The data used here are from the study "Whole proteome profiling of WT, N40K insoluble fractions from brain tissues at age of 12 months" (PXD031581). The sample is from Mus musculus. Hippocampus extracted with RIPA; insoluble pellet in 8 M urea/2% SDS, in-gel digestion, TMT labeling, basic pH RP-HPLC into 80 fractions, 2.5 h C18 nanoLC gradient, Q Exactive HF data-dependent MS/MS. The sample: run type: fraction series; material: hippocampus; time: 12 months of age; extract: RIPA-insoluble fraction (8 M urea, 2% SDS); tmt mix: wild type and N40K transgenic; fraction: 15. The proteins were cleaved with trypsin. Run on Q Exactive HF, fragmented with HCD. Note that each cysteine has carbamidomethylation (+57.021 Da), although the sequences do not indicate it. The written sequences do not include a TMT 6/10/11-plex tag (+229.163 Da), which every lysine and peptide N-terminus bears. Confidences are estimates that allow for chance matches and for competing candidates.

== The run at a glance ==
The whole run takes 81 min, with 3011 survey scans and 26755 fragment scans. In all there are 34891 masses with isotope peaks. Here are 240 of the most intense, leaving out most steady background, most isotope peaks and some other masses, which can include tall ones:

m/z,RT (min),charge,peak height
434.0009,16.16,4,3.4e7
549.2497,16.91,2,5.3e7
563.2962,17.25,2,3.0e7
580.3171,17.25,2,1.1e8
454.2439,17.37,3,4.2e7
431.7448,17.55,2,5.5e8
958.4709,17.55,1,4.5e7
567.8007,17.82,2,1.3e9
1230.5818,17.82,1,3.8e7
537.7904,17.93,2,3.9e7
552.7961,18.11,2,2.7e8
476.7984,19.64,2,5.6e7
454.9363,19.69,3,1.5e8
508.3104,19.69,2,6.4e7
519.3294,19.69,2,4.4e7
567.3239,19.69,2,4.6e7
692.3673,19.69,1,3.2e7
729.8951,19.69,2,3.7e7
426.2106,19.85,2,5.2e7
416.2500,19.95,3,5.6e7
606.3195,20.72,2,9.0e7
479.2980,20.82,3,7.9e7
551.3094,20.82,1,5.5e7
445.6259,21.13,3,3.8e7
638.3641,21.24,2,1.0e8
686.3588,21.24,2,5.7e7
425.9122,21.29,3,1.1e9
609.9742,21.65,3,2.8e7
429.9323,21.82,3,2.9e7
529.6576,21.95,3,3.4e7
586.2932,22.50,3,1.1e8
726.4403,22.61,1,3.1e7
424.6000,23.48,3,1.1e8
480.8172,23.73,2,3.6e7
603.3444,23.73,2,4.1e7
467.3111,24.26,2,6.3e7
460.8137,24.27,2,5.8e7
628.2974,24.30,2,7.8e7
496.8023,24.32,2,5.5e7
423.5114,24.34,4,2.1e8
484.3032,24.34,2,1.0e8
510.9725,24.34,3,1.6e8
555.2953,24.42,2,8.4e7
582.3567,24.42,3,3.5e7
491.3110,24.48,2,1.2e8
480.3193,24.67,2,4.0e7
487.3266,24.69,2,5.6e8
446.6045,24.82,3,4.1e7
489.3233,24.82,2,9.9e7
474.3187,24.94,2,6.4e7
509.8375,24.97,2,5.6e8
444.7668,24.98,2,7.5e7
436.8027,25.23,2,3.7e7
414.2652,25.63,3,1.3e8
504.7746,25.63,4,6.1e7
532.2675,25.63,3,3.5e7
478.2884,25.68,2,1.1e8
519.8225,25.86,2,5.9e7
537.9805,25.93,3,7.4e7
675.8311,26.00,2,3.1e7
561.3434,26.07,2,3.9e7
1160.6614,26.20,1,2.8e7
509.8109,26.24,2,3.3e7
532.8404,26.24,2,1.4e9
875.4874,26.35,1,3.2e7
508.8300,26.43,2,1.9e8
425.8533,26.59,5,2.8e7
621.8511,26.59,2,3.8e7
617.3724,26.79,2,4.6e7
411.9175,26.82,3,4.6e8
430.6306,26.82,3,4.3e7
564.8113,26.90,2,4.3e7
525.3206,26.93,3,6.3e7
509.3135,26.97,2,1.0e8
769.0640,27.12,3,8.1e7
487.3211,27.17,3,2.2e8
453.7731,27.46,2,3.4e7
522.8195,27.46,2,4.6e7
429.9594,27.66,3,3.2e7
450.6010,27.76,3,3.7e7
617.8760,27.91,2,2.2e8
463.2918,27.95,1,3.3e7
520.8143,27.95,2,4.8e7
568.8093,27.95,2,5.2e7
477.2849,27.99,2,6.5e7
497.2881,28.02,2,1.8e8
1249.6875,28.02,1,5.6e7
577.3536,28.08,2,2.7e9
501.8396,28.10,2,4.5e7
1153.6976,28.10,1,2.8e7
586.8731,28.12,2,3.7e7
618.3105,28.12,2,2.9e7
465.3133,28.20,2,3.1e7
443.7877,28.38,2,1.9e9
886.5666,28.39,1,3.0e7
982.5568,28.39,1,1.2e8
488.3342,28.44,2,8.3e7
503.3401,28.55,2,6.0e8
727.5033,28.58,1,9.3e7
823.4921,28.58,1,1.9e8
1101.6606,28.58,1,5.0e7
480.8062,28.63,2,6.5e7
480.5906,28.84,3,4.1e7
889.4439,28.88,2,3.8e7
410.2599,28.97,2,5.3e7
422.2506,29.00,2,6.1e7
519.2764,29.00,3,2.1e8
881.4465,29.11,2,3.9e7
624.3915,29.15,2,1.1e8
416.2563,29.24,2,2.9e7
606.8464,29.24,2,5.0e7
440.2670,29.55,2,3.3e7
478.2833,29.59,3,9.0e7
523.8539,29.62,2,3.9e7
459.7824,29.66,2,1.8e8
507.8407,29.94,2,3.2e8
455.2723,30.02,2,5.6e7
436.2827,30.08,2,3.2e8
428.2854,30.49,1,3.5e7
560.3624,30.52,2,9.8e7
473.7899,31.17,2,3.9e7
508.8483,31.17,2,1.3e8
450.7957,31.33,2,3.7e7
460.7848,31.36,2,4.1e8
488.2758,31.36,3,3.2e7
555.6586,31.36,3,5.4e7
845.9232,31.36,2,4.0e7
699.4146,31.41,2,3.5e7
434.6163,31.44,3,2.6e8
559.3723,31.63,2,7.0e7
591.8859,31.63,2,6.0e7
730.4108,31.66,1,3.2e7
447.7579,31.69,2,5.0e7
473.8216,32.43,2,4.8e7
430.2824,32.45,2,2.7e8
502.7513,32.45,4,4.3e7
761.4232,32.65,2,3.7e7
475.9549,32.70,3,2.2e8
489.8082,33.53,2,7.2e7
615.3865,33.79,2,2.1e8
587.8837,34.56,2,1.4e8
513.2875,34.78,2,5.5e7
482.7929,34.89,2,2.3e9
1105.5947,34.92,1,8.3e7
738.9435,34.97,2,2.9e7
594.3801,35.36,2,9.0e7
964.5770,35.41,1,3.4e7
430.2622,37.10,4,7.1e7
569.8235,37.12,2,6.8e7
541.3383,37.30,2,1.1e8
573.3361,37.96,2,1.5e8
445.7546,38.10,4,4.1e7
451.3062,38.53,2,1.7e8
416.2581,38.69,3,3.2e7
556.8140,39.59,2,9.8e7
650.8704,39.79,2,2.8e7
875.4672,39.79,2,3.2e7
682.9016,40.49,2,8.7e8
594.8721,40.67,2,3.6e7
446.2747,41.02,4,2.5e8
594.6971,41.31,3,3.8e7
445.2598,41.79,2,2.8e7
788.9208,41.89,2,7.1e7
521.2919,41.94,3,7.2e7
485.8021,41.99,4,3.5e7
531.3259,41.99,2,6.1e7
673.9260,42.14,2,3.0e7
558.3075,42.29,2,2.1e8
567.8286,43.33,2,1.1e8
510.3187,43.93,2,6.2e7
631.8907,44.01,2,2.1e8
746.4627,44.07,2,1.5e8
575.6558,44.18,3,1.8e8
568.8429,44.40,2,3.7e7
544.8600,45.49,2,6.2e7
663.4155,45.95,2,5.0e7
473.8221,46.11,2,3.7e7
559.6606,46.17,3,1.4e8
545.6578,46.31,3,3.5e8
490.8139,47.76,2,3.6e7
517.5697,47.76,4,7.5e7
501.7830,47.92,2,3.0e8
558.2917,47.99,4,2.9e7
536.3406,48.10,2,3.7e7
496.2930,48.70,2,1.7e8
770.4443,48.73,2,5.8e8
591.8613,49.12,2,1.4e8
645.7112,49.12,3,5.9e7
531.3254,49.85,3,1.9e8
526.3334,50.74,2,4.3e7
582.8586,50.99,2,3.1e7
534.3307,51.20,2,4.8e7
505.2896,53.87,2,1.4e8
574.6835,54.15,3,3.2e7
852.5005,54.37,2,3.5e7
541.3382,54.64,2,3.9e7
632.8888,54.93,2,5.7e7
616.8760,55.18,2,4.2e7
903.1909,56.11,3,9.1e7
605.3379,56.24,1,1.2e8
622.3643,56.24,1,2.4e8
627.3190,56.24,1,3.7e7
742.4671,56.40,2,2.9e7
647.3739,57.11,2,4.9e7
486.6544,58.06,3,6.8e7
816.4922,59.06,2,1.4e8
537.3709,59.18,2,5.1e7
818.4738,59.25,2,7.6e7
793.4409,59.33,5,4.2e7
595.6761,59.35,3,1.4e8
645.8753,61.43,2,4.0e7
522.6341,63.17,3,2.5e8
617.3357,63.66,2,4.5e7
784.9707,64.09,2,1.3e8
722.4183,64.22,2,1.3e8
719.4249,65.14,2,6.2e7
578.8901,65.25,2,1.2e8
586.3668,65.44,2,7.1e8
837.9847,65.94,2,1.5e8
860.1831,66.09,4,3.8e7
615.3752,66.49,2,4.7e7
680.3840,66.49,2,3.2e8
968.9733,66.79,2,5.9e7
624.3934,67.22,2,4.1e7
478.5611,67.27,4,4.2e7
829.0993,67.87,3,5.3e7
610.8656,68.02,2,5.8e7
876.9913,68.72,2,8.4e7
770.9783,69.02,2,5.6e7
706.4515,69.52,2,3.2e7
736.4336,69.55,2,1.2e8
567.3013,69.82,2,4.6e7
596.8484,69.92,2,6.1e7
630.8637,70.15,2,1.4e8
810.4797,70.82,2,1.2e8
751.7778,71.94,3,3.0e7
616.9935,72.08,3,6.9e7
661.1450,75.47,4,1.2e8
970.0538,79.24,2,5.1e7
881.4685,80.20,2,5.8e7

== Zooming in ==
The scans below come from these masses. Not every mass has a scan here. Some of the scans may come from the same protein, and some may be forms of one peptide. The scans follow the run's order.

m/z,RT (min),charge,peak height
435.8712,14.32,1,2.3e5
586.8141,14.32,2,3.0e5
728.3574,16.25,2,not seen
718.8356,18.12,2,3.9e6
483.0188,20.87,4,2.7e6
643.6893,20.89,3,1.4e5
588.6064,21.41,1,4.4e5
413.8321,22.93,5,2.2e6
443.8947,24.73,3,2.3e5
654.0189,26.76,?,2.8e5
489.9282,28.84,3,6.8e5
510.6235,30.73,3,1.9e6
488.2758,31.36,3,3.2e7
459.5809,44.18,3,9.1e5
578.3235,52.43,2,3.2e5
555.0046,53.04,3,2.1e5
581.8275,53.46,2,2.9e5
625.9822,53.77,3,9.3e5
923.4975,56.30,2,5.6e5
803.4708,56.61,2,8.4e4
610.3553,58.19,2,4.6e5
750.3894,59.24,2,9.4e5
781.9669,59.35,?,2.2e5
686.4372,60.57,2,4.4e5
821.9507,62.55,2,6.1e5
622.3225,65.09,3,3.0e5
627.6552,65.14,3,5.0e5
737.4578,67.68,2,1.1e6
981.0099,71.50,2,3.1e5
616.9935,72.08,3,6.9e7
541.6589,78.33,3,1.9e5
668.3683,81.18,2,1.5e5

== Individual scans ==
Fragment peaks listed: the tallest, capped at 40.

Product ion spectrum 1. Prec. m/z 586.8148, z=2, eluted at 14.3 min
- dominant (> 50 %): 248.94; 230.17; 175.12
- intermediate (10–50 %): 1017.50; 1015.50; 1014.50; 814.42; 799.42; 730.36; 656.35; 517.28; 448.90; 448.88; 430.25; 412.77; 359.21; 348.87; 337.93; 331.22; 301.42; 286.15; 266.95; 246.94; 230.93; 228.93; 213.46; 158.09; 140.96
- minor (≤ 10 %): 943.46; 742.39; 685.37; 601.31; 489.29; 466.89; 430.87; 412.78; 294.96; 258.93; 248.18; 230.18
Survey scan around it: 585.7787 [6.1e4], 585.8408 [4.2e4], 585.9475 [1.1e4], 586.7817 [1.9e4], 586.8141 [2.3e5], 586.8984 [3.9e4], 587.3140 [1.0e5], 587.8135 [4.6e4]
Assignments: 175.12 = y1 +R, 656.35 = y7, 814.42 = y9 +AS, 359.21 = b1 +E, 430.25 = b2 +A, 517.28 = b3 +S, 685.37 = b5 +PA, 742.39 = b6 +G, 799.42 = b7 +G, 158.09 = y1-NH3, 286.15 = y2-NH3, 331.22 = a1, 489.29 = a3, 230.17 = cleaved tag
Top candidate: EASPAGGAQR (confidence 0.99)

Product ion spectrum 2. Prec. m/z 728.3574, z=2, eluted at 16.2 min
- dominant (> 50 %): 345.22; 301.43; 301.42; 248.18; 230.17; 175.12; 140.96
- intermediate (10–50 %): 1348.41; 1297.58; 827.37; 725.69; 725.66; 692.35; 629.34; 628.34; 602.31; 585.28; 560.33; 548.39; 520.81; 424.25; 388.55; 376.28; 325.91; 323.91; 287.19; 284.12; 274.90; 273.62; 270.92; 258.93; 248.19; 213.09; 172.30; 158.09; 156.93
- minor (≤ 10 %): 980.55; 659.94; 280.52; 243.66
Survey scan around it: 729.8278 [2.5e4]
Assignments: 175.12 = y1 +R, 345.22 = y3 +AV, 628.34 = y6 +APD, 287.19 = b1 +G, 424.25 = b2 +H, 827.37 = b5 +CQD, 158.09 = y1-NH3, 284.12 = internal-DAP, 230.17 = cleaved tag, 629.34 = y6+i
Top candidate: GHCQDAPDAVR via the M+1 peak (confidence 0.99)

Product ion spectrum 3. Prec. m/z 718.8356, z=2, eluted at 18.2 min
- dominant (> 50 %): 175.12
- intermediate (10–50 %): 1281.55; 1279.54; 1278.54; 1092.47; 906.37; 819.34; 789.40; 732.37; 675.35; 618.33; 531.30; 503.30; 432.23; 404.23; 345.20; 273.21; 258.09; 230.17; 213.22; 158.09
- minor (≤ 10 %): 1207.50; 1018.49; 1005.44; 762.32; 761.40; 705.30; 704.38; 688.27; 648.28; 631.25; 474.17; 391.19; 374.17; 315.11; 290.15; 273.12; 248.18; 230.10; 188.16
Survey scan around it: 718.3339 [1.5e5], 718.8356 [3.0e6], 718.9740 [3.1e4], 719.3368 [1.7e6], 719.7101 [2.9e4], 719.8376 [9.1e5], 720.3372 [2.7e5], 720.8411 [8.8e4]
Assignments: 175.12 = y1 +R, 290.15 = y2 +N[Deamidated], 391.19 = y3 +T, 648.28 = y5 +PC, 705.30 = y6 +G, 762.32 = y7 +G, 819.34 = y8 +G, 906.37 = y9 +S, 1005.44 = y10 +V, 1092.47 = y11 +S, 345.20 = b1 +D, 432.23 = b2 +S, 531.30 = b3 +V, 618.33 = b4 +S, 675.35 = b5 +G, 732.37 = b6 +G, 789.40 = b7 +G, 158.09 = y1-NH3, 273.12 = y2-NH3, 374.17 = y3-NH3, 631.25 = y5-NH3, 688.27 = y6-NH3, 404.23 = a2, 503.30 = a3, 704.38 = a6, 761.40 = a7, 230.10 = internal-PC-CO, 258.09 = internal-PC, 315.11 = internal-GPC, 474.17 = internal-PCTN[Deamidated], 230.17 = cleaved tag
Top candidate: DSVSGGGPCTN[Deamidated]R (confidence 0.99)

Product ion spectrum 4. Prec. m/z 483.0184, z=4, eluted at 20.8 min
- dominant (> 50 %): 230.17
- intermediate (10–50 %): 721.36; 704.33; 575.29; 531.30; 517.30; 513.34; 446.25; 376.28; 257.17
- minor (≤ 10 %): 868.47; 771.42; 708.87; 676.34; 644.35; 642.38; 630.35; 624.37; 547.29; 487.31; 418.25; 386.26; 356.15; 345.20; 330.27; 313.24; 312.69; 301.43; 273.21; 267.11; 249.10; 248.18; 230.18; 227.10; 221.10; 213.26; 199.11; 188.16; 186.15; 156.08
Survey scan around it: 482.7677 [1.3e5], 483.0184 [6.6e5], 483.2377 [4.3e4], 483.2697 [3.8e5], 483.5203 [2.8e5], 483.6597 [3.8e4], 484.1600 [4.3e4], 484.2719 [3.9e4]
Assignments: 376.28 = y1 +K, 513.34 = y2 +H, 257.17 = y2(2+), 642.38 = y3 +E, 771.42 = y4 +E, 868.47 = y5 +P, 345.20 = b1 +D, 446.25 = b2 +T, 575.29 = b3 +E, 704.33 = b4 +E, 531.30 = b5(2+) +K, 644.35 = b7(2+) +PE, 708.87 = b8(2+) +E, 624.37 = y3-H2O, 312.69 = y3-H2O(2+), 418.25 = a2, 547.29 = a3, 676.34 = a4, 199.11 = internal-PE-CO, 227.10 = internal-PE, 249.10 = internal-EH-H2O, 267.11 = internal-EH, 356.15 = internal-PEE, 487.31 = internal-EK, 230.17 = cleaved tag
Top candidate: DTEEKPEEHK (confidence 0.99)

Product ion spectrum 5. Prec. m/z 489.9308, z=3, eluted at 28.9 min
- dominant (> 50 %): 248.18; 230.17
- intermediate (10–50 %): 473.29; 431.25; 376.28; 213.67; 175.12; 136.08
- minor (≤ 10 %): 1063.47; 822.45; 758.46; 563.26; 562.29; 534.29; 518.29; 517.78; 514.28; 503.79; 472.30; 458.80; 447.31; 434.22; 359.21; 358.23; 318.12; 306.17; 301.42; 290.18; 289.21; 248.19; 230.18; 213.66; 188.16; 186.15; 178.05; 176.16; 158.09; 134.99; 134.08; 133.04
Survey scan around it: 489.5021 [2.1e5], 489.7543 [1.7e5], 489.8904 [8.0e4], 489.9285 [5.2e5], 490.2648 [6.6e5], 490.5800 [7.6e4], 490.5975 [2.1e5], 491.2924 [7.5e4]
Assignments: no assignments
Top candidate: no reliable match

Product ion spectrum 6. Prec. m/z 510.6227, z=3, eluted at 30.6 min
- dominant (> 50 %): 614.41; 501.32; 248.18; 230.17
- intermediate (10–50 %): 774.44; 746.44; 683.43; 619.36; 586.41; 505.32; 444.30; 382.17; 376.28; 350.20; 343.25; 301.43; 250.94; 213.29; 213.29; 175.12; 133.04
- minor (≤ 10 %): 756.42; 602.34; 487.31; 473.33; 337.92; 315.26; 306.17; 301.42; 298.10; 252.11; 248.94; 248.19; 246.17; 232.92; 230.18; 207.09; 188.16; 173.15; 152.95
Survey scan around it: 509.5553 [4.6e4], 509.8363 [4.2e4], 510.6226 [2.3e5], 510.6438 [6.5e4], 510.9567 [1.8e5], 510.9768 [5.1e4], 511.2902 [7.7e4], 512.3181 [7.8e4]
Assignments: 376.28 = y1 +K, 505.32 = y2 +E, 619.36 = y3 +N, 756.42 = y4 +H, 343.25 = b1 +L, 444.30 = b2 +T, 501.32 = b3 +G, 614.41 = b4 +I, 774.44 = b5 +C, 487.31 = y2-H2O, 602.34 = y3-NH3, 315.26 = a1, 473.33 = a3, 586.41 = a4, 746.44 = a5, 252.11 = internal-HN, 298.10 = internal-CH, 133.04 = C(cam) immonium, 230.17 = cleaved tag
Top candidate: LTGICHNEK (confidence 0.99)

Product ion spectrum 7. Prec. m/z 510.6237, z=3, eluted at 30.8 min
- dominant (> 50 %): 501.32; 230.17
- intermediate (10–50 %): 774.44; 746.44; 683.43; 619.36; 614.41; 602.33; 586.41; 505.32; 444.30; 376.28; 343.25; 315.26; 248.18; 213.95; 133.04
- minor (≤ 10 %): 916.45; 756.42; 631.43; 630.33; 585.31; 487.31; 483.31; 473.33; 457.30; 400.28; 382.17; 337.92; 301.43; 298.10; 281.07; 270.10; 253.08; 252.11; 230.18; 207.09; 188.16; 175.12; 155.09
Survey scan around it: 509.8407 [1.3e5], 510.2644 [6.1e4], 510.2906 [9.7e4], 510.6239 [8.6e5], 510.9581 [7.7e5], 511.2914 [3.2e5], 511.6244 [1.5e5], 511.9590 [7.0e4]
The same precursor as scan 6 and at about the same time. The peaks in common include scan 6's b2, b3, b4, b5, y1, y2, y3 and y4.
Assignments: 376.28 = y1 +K, 505.32 = y2 +E, 619.36 = y3 +N, 756.42 = y4 +H, 916.45 = y5 +C, 343.25 = b1 +L, 444.30 = b2 +T, 501.32 = b3 +G, 614.41 = b4 +I, 774.44 = b5 +C, 487.31 = y2-H2O, 602.33 = y3-NH3, 483.31 = b3-H2O, 315.26 = a1, 473.33 = a3, 586.41 = a4, 746.44 = a5, 252.11 = internal-HN, 270.10 = internal-CH-CO, 298.10 = internal-CH, 133.04 = C(cam) immonium, 230.17 = cleaved tag
Top candidate: LTGICHNEK (confidence 0.99)

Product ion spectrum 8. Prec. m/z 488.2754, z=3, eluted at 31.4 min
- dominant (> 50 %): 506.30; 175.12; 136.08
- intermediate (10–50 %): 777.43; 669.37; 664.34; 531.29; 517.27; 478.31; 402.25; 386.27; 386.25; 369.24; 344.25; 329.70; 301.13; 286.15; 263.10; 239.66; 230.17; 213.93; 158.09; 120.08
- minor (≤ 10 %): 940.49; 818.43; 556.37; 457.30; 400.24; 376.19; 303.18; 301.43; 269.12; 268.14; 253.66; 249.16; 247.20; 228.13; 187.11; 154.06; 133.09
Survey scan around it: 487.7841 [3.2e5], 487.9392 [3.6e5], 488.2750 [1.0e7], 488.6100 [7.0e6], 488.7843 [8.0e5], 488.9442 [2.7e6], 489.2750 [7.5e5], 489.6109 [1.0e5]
Assignments: 175.12 = y1 +R, 303.18 = y2 +Q, 402.25 = y3 +V, 517.27 = y4 +D, 664.34 = y5 +F, 777.43 = y6 +L, 940.49 = y7 +Y, 386.27 = b1 +R, 400.24 = b4(2+) +HYL, 531.29 = b6(2+) +FD, 158.09 = y1-NH3, 286.15 = y2-NH3, 506.30 = b2-NH3, 253.66 = b2-NH3(2+), 669.37 = b3-NH3, 228.13 = internal-VQ, 263.10 = internal-FD, 301.13 = internal-HY, 376.19 = internal-LFD, 120.08 = F immonium, 136.08 = Y immonium, 230.17 = cleaved tag
Top candidate: RHYLFDVQR (confidence 0.99)

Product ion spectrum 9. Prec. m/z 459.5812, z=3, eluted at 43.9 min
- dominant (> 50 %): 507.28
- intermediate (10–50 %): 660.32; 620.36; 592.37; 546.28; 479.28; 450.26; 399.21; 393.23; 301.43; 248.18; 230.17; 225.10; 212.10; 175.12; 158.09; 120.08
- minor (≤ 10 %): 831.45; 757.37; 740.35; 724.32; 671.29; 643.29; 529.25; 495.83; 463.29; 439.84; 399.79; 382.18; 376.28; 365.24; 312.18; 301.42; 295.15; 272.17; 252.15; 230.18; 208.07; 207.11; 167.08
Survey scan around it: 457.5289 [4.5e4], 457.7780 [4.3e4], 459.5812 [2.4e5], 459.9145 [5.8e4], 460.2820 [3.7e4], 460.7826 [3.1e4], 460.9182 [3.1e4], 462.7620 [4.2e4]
Assignments: 175.12 = y1 +R, 312.18 = y2 +H, 399.21 = y3 +S, 546.28 = y4 +F, 660.32 = y5 +N, 757.37 = y6 +P, 393.23 = b1 +Y, 450.26 = b2 +G, 507.28 = b3 +G, 620.36 = b4 +I, 831.45 = b6 +PN, 158.09 = y1-NH3, 295.15 = y2-NH3, 382.18 = y3-NH3, 529.25 = y4-NH3, 643.29 = y5-NH3, 740.35 = y6-NH3, 365.24 = a1, 479.28 = a3, 592.37 = a4, 212.10 = internal-PN, 225.10 = internal-SH, 120.08 = F immonium, 230.17 = cleaved tag
Top candidate: YGGIPNFSHR (confidence 0.99)

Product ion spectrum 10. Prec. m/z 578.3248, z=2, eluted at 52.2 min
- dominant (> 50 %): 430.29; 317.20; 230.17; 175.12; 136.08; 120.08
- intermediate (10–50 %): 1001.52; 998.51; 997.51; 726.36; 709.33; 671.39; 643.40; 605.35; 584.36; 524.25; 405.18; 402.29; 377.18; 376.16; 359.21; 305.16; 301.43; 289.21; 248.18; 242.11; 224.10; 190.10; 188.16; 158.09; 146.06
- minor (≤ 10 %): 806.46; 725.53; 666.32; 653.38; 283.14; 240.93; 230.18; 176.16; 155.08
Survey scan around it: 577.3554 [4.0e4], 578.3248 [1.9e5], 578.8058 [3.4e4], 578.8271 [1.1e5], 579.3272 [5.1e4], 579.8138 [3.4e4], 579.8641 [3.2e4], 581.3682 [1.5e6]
Assignments: 175.12 = y1 +R, 726.36 = y6, 317.20 = b1 +S, 430.29 = b2 +I, 584.36 = b4 +PG, 671.39 = b5 +S, 158.09 = y1-NH3, 305.16 = y2-NH3, 709.33 = y6-NH3, 653.38 = b5-H2O, 289.21 = a1, 402.29 = a2, 643.40 = a5, 155.08 = internal-PG, 224.10 = internal-PGS-H2O, 242.11 = internal-PGS, 405.18 = internal-PGSY, 120.08 = F immonium, 136.08 = Y immonium, 230.17 = cleaved tag
Top candidate: SIPGSYFR (confidence 0.99)

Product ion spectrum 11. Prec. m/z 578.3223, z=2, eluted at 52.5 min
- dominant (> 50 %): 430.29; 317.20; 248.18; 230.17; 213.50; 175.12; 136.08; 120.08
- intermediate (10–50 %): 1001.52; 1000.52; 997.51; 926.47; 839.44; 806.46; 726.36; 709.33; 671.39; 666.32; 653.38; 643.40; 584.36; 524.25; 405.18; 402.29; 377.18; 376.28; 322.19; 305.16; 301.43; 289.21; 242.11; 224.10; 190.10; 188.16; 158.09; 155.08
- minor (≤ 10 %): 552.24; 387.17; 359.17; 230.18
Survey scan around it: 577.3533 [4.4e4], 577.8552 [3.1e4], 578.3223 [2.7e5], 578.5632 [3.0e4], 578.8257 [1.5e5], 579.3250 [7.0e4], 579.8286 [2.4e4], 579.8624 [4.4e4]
The same precursor as scan 10 and at about the same time. Shared peaks include scan 10's b1, b2, b4, b5, y1 and y6.
Assignments: 175.12 = y1 +R, 322.19 = y2 +F, 726.36 = y6, 839.44 = y7 +I, 317.20 = b1 +S, 430.29 = b2 +I, 584.36 = b4 +PG, 671.39 = b5 +S, 158.09 = y1-NH3, 305.16 = y2-NH3, 709.33 = y6-NH3, 653.38 = b5-H2O, 289.21 = a1, 402.29 = a2, 643.40 = a5, 155.08 = internal-PG, 224.10 = internal-PGS-H2O, 242.11 = internal-PGS, 405.18 = internal-PGSY, 552.24 = internal-PGSYF, 120.08 = F immonium, 136.08 = Y immonium, 230.17 = cleaved tag
Top candidate: SIPGSYFR (confidence 0.99)

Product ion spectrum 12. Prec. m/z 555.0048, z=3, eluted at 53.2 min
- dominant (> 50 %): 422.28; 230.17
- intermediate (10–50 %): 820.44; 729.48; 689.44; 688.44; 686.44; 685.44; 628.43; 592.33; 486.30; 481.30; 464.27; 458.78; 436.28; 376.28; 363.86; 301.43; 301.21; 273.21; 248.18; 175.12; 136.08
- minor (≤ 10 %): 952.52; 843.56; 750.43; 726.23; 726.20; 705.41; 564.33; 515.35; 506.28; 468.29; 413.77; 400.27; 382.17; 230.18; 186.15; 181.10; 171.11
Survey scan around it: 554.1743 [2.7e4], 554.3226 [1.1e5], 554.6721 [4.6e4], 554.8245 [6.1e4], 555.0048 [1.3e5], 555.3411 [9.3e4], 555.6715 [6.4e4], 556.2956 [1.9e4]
Assignments: 376.28 = y1 +K, 843.56 = y5, 422.28 = y5(2+), 301.21 = b1 +A, 464.27 = b2 +Y, 592.33 = b3 +Q, 705.41 = b4 +I, 820.44 = b5 +D, 515.35 = y2-NH3, 628.43 = y3-NH3, 729.48 = y4-NH3, 413.77 = y5-NH3(2+), 273.21 = a1, 436.28 = a2, 564.33 = a3, 468.29 = internal-PTLR, 136.08 = Y immonium, 230.17 = cleaved tag
Top candidate: AYQIDPTLRK (confidence 0.99)

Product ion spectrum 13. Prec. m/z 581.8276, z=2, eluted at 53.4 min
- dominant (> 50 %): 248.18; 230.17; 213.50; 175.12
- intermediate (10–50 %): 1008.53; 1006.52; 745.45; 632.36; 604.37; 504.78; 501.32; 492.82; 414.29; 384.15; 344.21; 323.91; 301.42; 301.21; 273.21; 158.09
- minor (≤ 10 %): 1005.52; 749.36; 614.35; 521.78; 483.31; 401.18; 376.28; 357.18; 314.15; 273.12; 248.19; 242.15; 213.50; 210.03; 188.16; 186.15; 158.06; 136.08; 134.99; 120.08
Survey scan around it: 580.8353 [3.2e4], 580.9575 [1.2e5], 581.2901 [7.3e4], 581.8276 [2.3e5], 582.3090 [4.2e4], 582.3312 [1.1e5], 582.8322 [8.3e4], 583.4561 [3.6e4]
Assignments: 175.12 = y1 +R, 749.36 = y6, 301.21 = b1 +A, 414.29 = b2 +L, 501.32 = b3 +S, 632.36 = b4 +M, 745.45 = b5 +L, 158.09 = y1-NH3, 273.12 = y2-NH3, 401.18 = y3-NH3, 483.31 = b3-H2O, 614.35 = b4-H2O, 273.21 = a1, 604.37 = a4, 242.15 = internal-LQ, 357.18 = internal-LQD, 230.17 = cleaved tag
Top candidate: ALSMLQDR (confidence 0.99)

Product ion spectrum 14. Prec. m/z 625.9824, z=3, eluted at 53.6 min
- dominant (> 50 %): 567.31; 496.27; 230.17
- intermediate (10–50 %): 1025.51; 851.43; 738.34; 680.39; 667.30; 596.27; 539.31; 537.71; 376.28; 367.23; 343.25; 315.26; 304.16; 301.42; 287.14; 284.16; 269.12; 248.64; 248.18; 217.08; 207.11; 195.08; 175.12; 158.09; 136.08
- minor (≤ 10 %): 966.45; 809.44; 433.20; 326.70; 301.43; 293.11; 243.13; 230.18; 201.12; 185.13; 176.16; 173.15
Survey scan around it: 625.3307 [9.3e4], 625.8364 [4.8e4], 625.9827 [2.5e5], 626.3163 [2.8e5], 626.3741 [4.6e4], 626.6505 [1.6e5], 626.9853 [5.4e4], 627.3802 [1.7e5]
Assignments: 175.12 = y1 +R, 304.16 = y2 +E, 433.20 = y3 +E, 596.27 = y4 +Y, 667.30 = y5 +A, 738.34 = y6 +A, 851.43 = y7 +I, 966.45 = y8 +D, 367.23 = b1 +H, 496.27 = b2 +E, 248.64 = b2(2+), 567.31 = b3 +A, 284.16 = b3(2+), 680.39 = b4 +I, 809.44 = b5 +E, 1025.51 = b7 +TD, 158.09 = y1-NH3, 287.14 = y2-NH3, 539.31 = a3, 185.13 = internal-AI, 217.08 = internal-TD, 243.13 = internal-IE, 293.11 = internal-YE, 136.08 = Y immonium, 230.17 = cleaved tag
Top candidate: HEAIETDIAAYEER (confidence 0.99)

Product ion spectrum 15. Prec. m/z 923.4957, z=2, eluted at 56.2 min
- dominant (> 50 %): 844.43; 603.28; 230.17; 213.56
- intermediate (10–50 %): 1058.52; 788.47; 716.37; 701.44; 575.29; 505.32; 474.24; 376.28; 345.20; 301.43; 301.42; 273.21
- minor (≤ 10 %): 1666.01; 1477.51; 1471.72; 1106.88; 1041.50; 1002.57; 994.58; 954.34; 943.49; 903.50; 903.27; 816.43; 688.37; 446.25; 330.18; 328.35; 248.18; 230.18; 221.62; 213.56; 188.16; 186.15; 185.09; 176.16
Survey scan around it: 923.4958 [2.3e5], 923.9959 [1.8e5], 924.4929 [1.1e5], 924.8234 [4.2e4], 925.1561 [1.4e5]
Assignments: 376.28 = y1 +K, 505.32 = y2 +E, 701.44 = y4 +PV, 788.47 = y5 +S, 903.50 = y6 +D, 1002.57 = y7 +V, 345.20 = b1 +D, 474.24 = b2 +E, 603.28 = b3 +E, 716.37 = b4 +L, 844.43 = b5 +Q, 943.49 = b6 +V, 1058.52 = b7 +D, 1041.50 = b7-NH3, 446.25 = a2, 575.29 = a3, 688.37 = a4, 816.43 = a5, 185.09 = internal-SP, 230.17 = cleaved tag
Top candidate: DEELQVDSPVEK (confidence 0.99)

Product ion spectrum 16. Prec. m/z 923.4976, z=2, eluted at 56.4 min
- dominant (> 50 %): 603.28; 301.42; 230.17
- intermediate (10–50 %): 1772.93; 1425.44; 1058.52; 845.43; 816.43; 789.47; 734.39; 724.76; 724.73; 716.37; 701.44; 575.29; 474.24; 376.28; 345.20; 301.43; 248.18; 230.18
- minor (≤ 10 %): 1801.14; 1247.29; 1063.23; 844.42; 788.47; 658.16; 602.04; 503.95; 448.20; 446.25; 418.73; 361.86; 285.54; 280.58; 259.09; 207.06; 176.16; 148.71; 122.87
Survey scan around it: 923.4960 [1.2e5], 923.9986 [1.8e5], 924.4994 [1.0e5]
The same precursor as scan 15 and at about the same time. The peaks in common include that scan's b2, b3, b4, b5, b7, y1, y4 and y5.
Assignments: 376.28 = y1 +K, 701.44 = y4 +PVE, 788.47 = y5 +S, 345.20 = b1 +D, 474.24 = b2 +E, 603.28 = b3 +E, 716.37 = b4 +L, 844.42 = b5 +Q, 1058.52 = b7 +VD, 446.25 = a2, 575.29 = a3, 816.43 = a5, 230.17 = cleaved tag
Top candidate: DEELQVDSPVEK (confidence 0.99)

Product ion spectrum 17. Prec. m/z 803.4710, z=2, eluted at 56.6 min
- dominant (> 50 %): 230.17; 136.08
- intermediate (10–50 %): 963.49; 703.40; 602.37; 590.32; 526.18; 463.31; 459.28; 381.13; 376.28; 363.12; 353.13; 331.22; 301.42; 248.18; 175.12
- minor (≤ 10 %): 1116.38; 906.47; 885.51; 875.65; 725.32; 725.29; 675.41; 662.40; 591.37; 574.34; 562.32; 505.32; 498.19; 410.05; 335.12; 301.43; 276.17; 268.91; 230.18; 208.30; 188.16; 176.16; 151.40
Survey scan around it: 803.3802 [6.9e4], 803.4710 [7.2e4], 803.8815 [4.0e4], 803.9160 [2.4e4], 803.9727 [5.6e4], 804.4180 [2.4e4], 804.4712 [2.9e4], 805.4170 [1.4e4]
Assignments: 376.28 = y1 +K, 505.32 = y2 +E, 602.37 = y3 +P, 331.22 = b1 +T, 459.28 = b2 +Q, 590.32 = b3 +M, 703.40 = b4 +L, 885.51 = b6-H2O, 562.32 = a3, 675.41 = a4, 230.17 = cleaved tag
Top candidate: TQMLVTTPEK (confidence 0.99)

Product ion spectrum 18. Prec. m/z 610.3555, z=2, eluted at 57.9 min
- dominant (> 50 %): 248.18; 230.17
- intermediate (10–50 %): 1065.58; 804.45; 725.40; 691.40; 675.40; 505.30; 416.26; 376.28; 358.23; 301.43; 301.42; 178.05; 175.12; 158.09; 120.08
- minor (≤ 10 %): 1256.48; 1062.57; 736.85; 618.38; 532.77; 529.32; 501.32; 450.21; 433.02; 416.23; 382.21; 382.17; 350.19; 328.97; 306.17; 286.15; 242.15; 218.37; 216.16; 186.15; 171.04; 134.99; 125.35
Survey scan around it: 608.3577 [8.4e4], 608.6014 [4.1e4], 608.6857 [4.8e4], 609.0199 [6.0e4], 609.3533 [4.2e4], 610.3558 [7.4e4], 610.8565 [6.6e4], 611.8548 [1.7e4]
Assignments: 175.12 = y1 +R, 416.26 = y3 +LQ, 358.23 = b1 +Q, 505.30 = b2 +F, 618.38 = b3 +L, 675.40 = b4 +G, 804.45 = b5 +E, 158.09 = y1-NH3, 286.15 = y2-NH3, 120.08 = F immonium, 230.17 = cleaved tag
Top candidate: QFLGELQR (confidence 0.99)

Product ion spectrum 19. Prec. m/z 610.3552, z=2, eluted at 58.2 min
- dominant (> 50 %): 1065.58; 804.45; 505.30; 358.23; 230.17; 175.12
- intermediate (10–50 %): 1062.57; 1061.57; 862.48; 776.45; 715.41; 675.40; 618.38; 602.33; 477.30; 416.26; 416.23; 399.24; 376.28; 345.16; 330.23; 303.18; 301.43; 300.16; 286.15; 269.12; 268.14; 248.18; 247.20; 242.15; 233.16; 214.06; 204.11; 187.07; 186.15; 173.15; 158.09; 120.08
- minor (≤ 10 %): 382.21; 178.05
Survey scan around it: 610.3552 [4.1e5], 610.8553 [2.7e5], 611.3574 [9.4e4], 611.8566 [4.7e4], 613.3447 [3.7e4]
The same precursor as scan 18 and at about the same time. Shared peaks include scan 18's b1, b2, b3, b4, b5, y1 and y3.
Assignments: 175.12 = y1 +R, 303.18 = y2 +Q, 416.26 = y3 +L, 602.33 = y5 +GE, 715.41 = y6 +L, 862.48 = y7 +F, 358.23 = b1 +Q, 505.30 = b2 +F, 618.38 = b3 +L, 675.40 = b4 +G, 804.45 = b5 +E, 158.09 = y1-NH3, 286.15 = y2-NH3, 399.24 = y3-NH3, 330.23 = a1, 477.30 = a2, 776.45 = a5, 187.07 = internal-GE, 242.15 = internal-LQ, 300.16 = internal-LGE, 120.08 = F immonium, 230.17 = cleaved tag
Top candidate: QFLGELQR (confidence 0.99)

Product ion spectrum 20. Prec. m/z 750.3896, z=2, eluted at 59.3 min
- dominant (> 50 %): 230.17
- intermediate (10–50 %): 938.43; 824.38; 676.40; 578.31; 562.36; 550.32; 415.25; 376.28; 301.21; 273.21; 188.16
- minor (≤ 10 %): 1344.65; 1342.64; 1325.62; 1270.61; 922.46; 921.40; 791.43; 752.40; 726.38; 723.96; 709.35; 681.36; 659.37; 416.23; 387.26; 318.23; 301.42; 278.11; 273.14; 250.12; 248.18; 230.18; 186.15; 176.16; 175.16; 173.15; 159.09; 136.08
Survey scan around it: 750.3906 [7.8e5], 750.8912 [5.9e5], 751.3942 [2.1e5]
Assignments: 376.28 = y1 +K, 562.36 = y2 +W, 676.40 = y3 +N, 791.43 = y4 +D, 922.46 = y5 +M, 301.21 = b1 +A, 415.25 = b2 +N, 578.31 = b3 +Y, 709.35 = b4 +M, 824.38 = b5 +D, 938.43 = b6 +N, 659.37 = y3-NH3, 921.40 = b6-NH3, 273.21 = a1, 387.26 = a2, 550.32 = a3, 681.36 = a4, 250.12 = internal-NY-CO, 278.11 = internal-NY, 136.08 = Y immonium, 159.09 = W immonium, 230.17 = cleaved tag
Top candidate: ANYMDNWK (confidence 0.99)

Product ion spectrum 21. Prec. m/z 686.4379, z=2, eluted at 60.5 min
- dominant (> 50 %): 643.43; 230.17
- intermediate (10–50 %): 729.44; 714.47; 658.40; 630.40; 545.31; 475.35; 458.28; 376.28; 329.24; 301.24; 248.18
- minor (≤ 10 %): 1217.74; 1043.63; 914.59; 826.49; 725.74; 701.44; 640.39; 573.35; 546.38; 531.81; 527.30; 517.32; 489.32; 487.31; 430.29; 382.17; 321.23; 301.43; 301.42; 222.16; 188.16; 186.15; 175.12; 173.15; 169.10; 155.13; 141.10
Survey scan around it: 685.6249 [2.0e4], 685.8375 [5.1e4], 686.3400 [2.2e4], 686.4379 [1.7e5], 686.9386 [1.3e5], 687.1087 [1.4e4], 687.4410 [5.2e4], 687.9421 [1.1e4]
Assignments: 376.28 = y1 +K, 475.35 = y2 +V, 546.38 = y3 +A, 643.43 = y4 +P, 714.47 = y5 +A, 914.59 = y7 +SL, 1043.63 = y8 +E, 329.24 = b1 +V, 458.28 = b2 +E, 545.31 = b3 +S, 658.40 = b4 +L, 729.44 = b5 +A, 826.49 = b6 +P, 527.30 = b3-H2O, 640.39 = b4-H2O, 301.24 = a1, 430.29 = a2, 517.32 = a3, 630.40 = a4, 701.44 = a5, 141.10 = internal-AP-CO, 169.10 = internal-AP, 230.17 = cleaved tag
Top candidate: VESLAPAVK (confidence 0.99)

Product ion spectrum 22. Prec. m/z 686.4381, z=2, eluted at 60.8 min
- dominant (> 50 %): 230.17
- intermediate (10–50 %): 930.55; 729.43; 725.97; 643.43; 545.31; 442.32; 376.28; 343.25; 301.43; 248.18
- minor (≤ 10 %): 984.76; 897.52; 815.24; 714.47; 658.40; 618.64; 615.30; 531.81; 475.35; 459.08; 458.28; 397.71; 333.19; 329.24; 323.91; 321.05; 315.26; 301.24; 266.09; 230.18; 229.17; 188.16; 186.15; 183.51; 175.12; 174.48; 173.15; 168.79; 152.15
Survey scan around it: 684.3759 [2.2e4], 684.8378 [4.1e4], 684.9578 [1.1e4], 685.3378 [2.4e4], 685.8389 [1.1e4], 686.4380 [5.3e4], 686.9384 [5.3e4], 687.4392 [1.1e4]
Same precursor as scan 21 and at about the same time. Shared peaks include scan 21's b2, b3, b4, b5, y1, y2, y4 and y5.
Assignments: 376.28 = y1 +K, 475.35 = y2 +V, 643.43 = y4 +PA, 714.47 = y5 +A, 329.24 = b1 +V, 458.28 = b2 +E, 545.31 = b3 +S, 658.40 = b4 +L, 729.43 = b5 +A, 897.52 = b7 +PA, 301.24 = a1, 230.17 = cleaved tag
Top candidate: VESLAPAVK (confidence 0.99)

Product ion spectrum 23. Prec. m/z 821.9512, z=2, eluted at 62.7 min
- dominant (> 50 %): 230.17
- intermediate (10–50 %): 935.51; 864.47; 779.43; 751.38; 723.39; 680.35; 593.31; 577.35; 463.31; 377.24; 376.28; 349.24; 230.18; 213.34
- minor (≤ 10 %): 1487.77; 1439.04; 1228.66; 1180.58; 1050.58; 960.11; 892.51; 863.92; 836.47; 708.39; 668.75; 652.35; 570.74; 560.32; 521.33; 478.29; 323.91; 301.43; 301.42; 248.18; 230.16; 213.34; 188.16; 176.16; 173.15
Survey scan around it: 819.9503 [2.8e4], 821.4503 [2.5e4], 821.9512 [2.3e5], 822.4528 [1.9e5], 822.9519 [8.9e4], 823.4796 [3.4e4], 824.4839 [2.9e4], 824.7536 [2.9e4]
Assignments: 376.28 = y1 +K, 463.31 = y2 +S, 577.35 = y3 +N, 708.39 = y4 +M, 779.43 = y5 +A, 892.51 = y6 +I, 1050.58 = y8 +SA, 377.24 = b1 +F, 478.29 = b2 +T, 593.31 = b3 +D, 680.35 = b4 +S, 751.38 = b5 +A, 864.47 = b6 +I, 935.51 = b7 +A, 1180.58 = b9 +MN, 560.32 = y3-NH3, 349.24 = a1, 652.35 = a4, 723.39 = a5, 836.47 = a6, 230.17 = cleaved tag
Top candidate: FTDSAIAMNSK (confidence 0.99)

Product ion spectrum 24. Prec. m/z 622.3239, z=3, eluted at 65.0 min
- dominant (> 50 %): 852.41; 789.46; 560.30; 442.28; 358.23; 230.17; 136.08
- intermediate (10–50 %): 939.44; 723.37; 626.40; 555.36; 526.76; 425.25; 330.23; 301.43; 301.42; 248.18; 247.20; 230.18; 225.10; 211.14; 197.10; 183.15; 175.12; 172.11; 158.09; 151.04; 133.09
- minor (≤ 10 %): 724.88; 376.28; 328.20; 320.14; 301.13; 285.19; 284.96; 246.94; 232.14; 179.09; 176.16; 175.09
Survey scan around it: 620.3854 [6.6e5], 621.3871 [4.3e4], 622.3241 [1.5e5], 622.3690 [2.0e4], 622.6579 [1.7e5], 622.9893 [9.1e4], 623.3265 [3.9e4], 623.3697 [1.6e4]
Assignments: 175.12 = y1 +R, 232.14 = y2 +G, 442.28 = y4 +PL, 555.36 = y5 +L, 626.40 = y6 +A, 789.46 = y7 +Y, 358.23 = b1 +Q, 560.30 = b2 +W[Oxidation], 723.37 = b3 +Y, 852.41 = b4 +E, 939.44 = b5 +S, 158.09 = y1-NH3, 328.20 = y3-NH3, 425.25 = y4-NH3, 330.23 = a1, 183.15 = internal-LP-CO, 197.10 = internal-SH-CO, 211.14 = internal-LP, 225.10 = internal-SH, 301.13 = internal-HY, 136.08 = Y immonium, 230.17 = cleaved tag
Top candidate: QW[Oxidation]YESHYALPLGR (confidence 0.90)

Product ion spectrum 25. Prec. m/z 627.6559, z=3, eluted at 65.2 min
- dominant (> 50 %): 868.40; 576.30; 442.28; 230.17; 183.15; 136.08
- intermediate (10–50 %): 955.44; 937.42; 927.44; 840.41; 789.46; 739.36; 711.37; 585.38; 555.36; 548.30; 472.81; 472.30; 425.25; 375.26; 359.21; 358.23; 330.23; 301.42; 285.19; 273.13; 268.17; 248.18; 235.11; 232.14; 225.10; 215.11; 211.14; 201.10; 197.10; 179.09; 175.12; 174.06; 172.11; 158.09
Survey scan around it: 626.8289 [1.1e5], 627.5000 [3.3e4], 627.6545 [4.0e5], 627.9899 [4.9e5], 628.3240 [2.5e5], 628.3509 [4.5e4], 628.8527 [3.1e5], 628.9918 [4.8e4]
Against scan 24, the neutral mass is about 16.00 Da heavier. Shared peaks include that scan's b1, y1, y2, y4, y5 and y7. Shifted by that mass: that scan's b2 to 576.30, b3 to 739.36, b4 to 868.40, b5 to 955.44.
Assignments: 175.12 = y1 +R, 232.14 = y2 +G, 442.28 = y4 +PL, 555.36 = y5 +L, 789.46 = y7 +YA, 358.23 = b1 +Q, 576.30 = b2 +W[Dioxidation], 739.36 = b3 +Y, 868.40 = b4 +E, 955.44 = b5 +S, 158.09 = y1-NH3, 215.11 = y2-NH3, 425.25 = y4-NH3, 937.42 = b5-H2O, 330.23 = a1, 548.30 = a2, 711.37 = a3, 840.41 = a4, 927.44 = a5, 183.15 = internal-LP-CO, 197.10 = internal-SH-CO, 211.14 = internal-LP, 225.10 = internal-SH, 235.11 = internal-YA, 268.17 = internal-PLG, 136.08 = Y immonium, 230.17 = cleaved tag
Top candidate: QW[Dioxidation]YESHYALPLGR (confidence 0.90)

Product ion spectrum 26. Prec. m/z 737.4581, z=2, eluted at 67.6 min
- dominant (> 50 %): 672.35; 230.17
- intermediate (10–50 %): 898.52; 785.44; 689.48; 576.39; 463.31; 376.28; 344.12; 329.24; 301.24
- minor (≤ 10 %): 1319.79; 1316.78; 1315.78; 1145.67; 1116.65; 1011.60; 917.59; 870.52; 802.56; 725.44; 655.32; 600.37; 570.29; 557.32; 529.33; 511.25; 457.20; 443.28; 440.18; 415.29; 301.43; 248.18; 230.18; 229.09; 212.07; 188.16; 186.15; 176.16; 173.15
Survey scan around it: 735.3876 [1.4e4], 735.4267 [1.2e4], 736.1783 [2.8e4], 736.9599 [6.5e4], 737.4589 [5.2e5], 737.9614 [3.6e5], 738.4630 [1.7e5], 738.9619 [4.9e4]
Assignments: 376.28 = y1 +K, 463.31 = y2 +S, 576.39 = y3 +I, 689.48 = y4 +L, 802.56 = y5 +L, 917.59 = y6 +D, 1145.67 = y8 +NN, 329.24 = b1 +V, 443.28 = b2 +N, 557.32 = b3 +N, 672.35 = b4 +D, 785.44 = b5 +L, 898.52 = b6 +L, 1011.60 = b7 +I, 655.32 = b4-NH3, 301.24 = a1, 415.29 = a2, 529.33 = a3, 870.52 = a6, 229.09 = internal-NN, 344.12 = internal-NND, 457.20 = internal-NNDL, 230.17 = cleaved tag
Top candidate: VNNDLLISK (confidence 0.99)

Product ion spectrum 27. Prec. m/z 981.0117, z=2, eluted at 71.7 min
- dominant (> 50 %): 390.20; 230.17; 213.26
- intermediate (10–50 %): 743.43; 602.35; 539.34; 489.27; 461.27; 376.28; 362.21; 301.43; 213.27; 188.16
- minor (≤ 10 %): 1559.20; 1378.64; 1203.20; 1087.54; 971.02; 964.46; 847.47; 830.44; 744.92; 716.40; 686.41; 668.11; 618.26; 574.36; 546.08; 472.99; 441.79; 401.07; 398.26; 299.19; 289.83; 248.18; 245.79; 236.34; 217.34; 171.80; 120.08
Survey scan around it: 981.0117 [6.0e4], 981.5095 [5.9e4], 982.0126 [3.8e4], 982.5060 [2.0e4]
Assignments: 376.28 = y1 +K, 539.34 = y2 +Y, 686.41 = y3 +F, 743.43 = y4 +G, 390.20 = b1 +C, 489.27 = b2 +V, 602.35 = b3 +I, 716.40 = b4 +N, 830.44 = b5 +N, 1087.54 = b7 +QE, 362.21 = a1, 461.27 = a2, 574.36 = a3, 120.08 = F immonium, 230.17 = cleaved tag
Top candidate: CVINNQEMGFYK (confidence 0.99)

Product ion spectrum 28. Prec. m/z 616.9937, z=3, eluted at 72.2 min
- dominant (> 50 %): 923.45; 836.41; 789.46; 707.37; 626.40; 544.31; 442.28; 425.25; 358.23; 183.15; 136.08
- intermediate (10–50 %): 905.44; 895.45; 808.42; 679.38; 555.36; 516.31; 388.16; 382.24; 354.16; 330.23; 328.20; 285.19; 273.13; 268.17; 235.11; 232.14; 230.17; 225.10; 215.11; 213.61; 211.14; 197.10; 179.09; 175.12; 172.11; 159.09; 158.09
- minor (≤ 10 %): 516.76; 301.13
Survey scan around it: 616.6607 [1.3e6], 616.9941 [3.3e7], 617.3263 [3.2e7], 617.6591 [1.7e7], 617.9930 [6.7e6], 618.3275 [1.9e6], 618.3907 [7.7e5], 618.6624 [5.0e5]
Compared with scan 24, the neutral mass is about 15.99 Da lighter. Shared peaks include that scan's b1, y1, y2, y4, y5, y6 and y7. Moved by the same mass: that scan's b2 to 544.31, b3 to 707.37, b4 to 836.41, b5 to 923.45.
Assignments: 175.12 = y1 +R, 232.14 = y2 +G, 442.28 = y4 +PL, 555.36 = y5 +L, 626.40 = y6 +A, 789.46 = y7 +Y, 358.23 = b1 +Q, 544.31 = b2 +W, 707.37 = b3 +Y, 836.41 = b4 +E, 923.45 = b5 +S, 158.09 = y1-NH3, 215.11 = y2-NH3, 328.20 = y3-NH3, 425.25 = y4-NH3, 905.44 = b5-H2O, 330.23 = a1, 516.31 = a2, 679.38 = a3, 808.42 = a4, 895.45 = a5, 183.15 = internal-LP-CO, 197.10 = internal-SH-CO, 211.14 = internal-LP, 225.10 = internal-SH, 235.11 = internal-YA, 268.17 = internal-PLG, 273.13 = internal-HY-CO, 301.13 = internal-HY, 388.16 = internal-SHY, 136.08 = Y immonium, 159.09 = W immonium, 230.17 = cleaved tag
Top candidate: QWYESHYALPLGR (confidence 0.99)

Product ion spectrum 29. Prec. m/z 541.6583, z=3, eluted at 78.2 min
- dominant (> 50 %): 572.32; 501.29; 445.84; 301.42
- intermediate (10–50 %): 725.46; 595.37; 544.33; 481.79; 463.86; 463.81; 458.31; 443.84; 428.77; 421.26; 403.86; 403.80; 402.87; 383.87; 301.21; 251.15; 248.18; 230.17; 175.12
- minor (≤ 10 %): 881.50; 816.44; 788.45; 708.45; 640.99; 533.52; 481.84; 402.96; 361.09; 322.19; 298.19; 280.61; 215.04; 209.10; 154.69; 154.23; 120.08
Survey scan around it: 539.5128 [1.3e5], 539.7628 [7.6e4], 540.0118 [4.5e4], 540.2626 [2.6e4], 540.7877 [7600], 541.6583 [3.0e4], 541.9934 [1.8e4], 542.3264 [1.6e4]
Assignments: 175.12 = y1 +R, 458.31 = y4 +AVI, 595.37 = y5 +H, 298.19 = y5(2+), 708.45 = y6 +I, 301.21 = b1 +A, 501.29 = b3 +AE, 572.32 = b4 +A, 816.44 = b6 +PF, 544.33 = a4, 788.45 = a6, 322.19 = internal-IHA, 421.26 = internal-VIHA, 120.08 = F immonium, 230.17 = cleaved tag
Top candidate: AAEAPFVIHAVIR (confidence 0.99)

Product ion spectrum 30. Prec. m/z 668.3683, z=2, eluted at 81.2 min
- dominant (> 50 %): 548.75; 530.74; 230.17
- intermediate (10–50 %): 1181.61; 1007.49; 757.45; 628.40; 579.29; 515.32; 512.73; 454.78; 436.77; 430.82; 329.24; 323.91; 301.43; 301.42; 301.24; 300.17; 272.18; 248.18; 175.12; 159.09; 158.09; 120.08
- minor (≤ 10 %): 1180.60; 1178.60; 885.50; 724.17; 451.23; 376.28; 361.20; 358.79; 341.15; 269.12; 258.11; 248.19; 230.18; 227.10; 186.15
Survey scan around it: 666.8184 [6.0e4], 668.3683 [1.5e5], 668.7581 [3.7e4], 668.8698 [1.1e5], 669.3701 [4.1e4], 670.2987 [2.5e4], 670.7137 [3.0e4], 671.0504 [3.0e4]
Assignments: 175.12 = y1 +R, 451.23 = y3 +FE, 579.29 = y4 +Q, 1007.49 = y7 +WIE, 329.24 = b1 +V, 515.32 = b2 +W, 628.40 = b3 +I, 757.45 = b4 +E, 885.50 = b5 +Q, 158.09 = y1-NH3, 301.24 = a1, 120.08 = F immonium, 159.09 = W immonium, 230.17 = cleaved tag
Top candidate: VWIEQFER (confidence 0.99)

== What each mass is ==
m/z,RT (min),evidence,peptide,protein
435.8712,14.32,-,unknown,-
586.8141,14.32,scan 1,EASPAGGAQR,Mfsd6 (or a close relative)
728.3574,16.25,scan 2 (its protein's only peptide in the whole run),GHCQDAPDAVR via the M+1 peak,Spred2 (rests on one peptide)
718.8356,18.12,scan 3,DSVSGGGPCTN[Deamidated]R,Grin2b
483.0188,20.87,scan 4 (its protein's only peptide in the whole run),DTEEKPEEHK,Ccsap (rests on one peptide)
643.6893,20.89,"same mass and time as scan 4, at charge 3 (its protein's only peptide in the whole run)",DTEEKPEEHK,Ccsap (rests on one peptide)
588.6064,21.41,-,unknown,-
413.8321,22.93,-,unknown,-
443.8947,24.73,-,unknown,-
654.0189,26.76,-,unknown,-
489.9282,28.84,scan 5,unknown,-
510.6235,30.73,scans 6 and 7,LTGICHNEK,Grin2b (or a close relative)
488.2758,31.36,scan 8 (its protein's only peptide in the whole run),RHYLFDVQR,Atp5pb (rests on one peptide)
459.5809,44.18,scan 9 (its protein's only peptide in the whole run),YGGIPNFSHR,Tgs1 (rests on one peptide)
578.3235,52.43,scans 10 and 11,SIPGSYFR,Arap2
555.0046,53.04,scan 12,AYQIDPTLRK,Ascc3
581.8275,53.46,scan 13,ALSMLQDR,Syne1
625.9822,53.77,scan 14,HEAIETDIAAYEER,Sptbn1
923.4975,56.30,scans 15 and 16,DEELQVDSPVEK,Arap2
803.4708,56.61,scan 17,TQMLVTTPEK,Ascc3
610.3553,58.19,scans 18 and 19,QFLGELQR,Syne1
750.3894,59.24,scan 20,ANYMDNWK,Seh1l
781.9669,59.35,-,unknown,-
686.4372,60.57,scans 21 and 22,VESLAPAVK,Syne1
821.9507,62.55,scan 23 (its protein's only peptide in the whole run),FTDSAIAMNSK,Atxn2l (rests on one peptide)
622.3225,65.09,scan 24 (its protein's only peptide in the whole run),QW[Oxidation]YESHYALPLGR,Rps8 (rests on one peptide)
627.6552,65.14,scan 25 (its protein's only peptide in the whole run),QW[Dioxidation]YESHYALPLGR,Rps8 (rests on one peptide)
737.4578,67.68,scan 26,VNNDLLISK,Mfsd6 (or a close relative)
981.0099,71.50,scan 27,CVINNQEMGFYK,Sptbn1
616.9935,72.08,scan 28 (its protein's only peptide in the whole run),QWYESHYALPLGR,Rps8 (rests on one peptide)
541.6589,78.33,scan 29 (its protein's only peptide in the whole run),AAEAPFVIHAVIR,Tmem231 (rests on one peptide)
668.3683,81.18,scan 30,VWIEQFER,Syne1

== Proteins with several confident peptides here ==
- Scans 1 and 26: 2 peptides of Isoform 2 of Major facilitator superfamily domain-containing protein 6 (Mfsd6, Q8CBH5-2). These scans cover residues 65-73 and 734-743 of its 774 residues. Each could also come from a close relative.
- Scans 3, 6 and 7: 2 peptides of Glutamate receptor ionotropic, NMDA 2B (Grin2b, Q01097). These scans cover residues 797-805 and 1165-1176 of its 1482 residues. 1 of the peptides could also come from a close relative.
- Scans 10, 11, 15 and 16: 2 peptides of Arf-GAP with Rho-GAP domain, ANK repeat and PH domain-containing protein 2 (Arap2, Q8BZ05). These scans cover residues 296-303 and 772-783 of its 1703 residues.
- Scans 12 and 17: 2 peptides of Activating signal cointegrator 1 complex subunit 3 (Ascc3, E9PZJ8). These scans cover residues 579-588 and 940-949 of its 2198 residues.
- Scans 13, 18, 19, 21, 22 and 30: 4 peptides of Nesprin-1 (Syne1, Q6ZWR6). These scans cover residues 325-332, 1781-1788, 2898-2906 and 5273-5280 of its 8799 residues.
- Scans 14 and 27: 2 peptides of Spectrin beta chain, non-erythrocytic 1 (Sptbn1, Q62261). These scans cover residues 464-477 and 2226-2237 of its 2363 residues.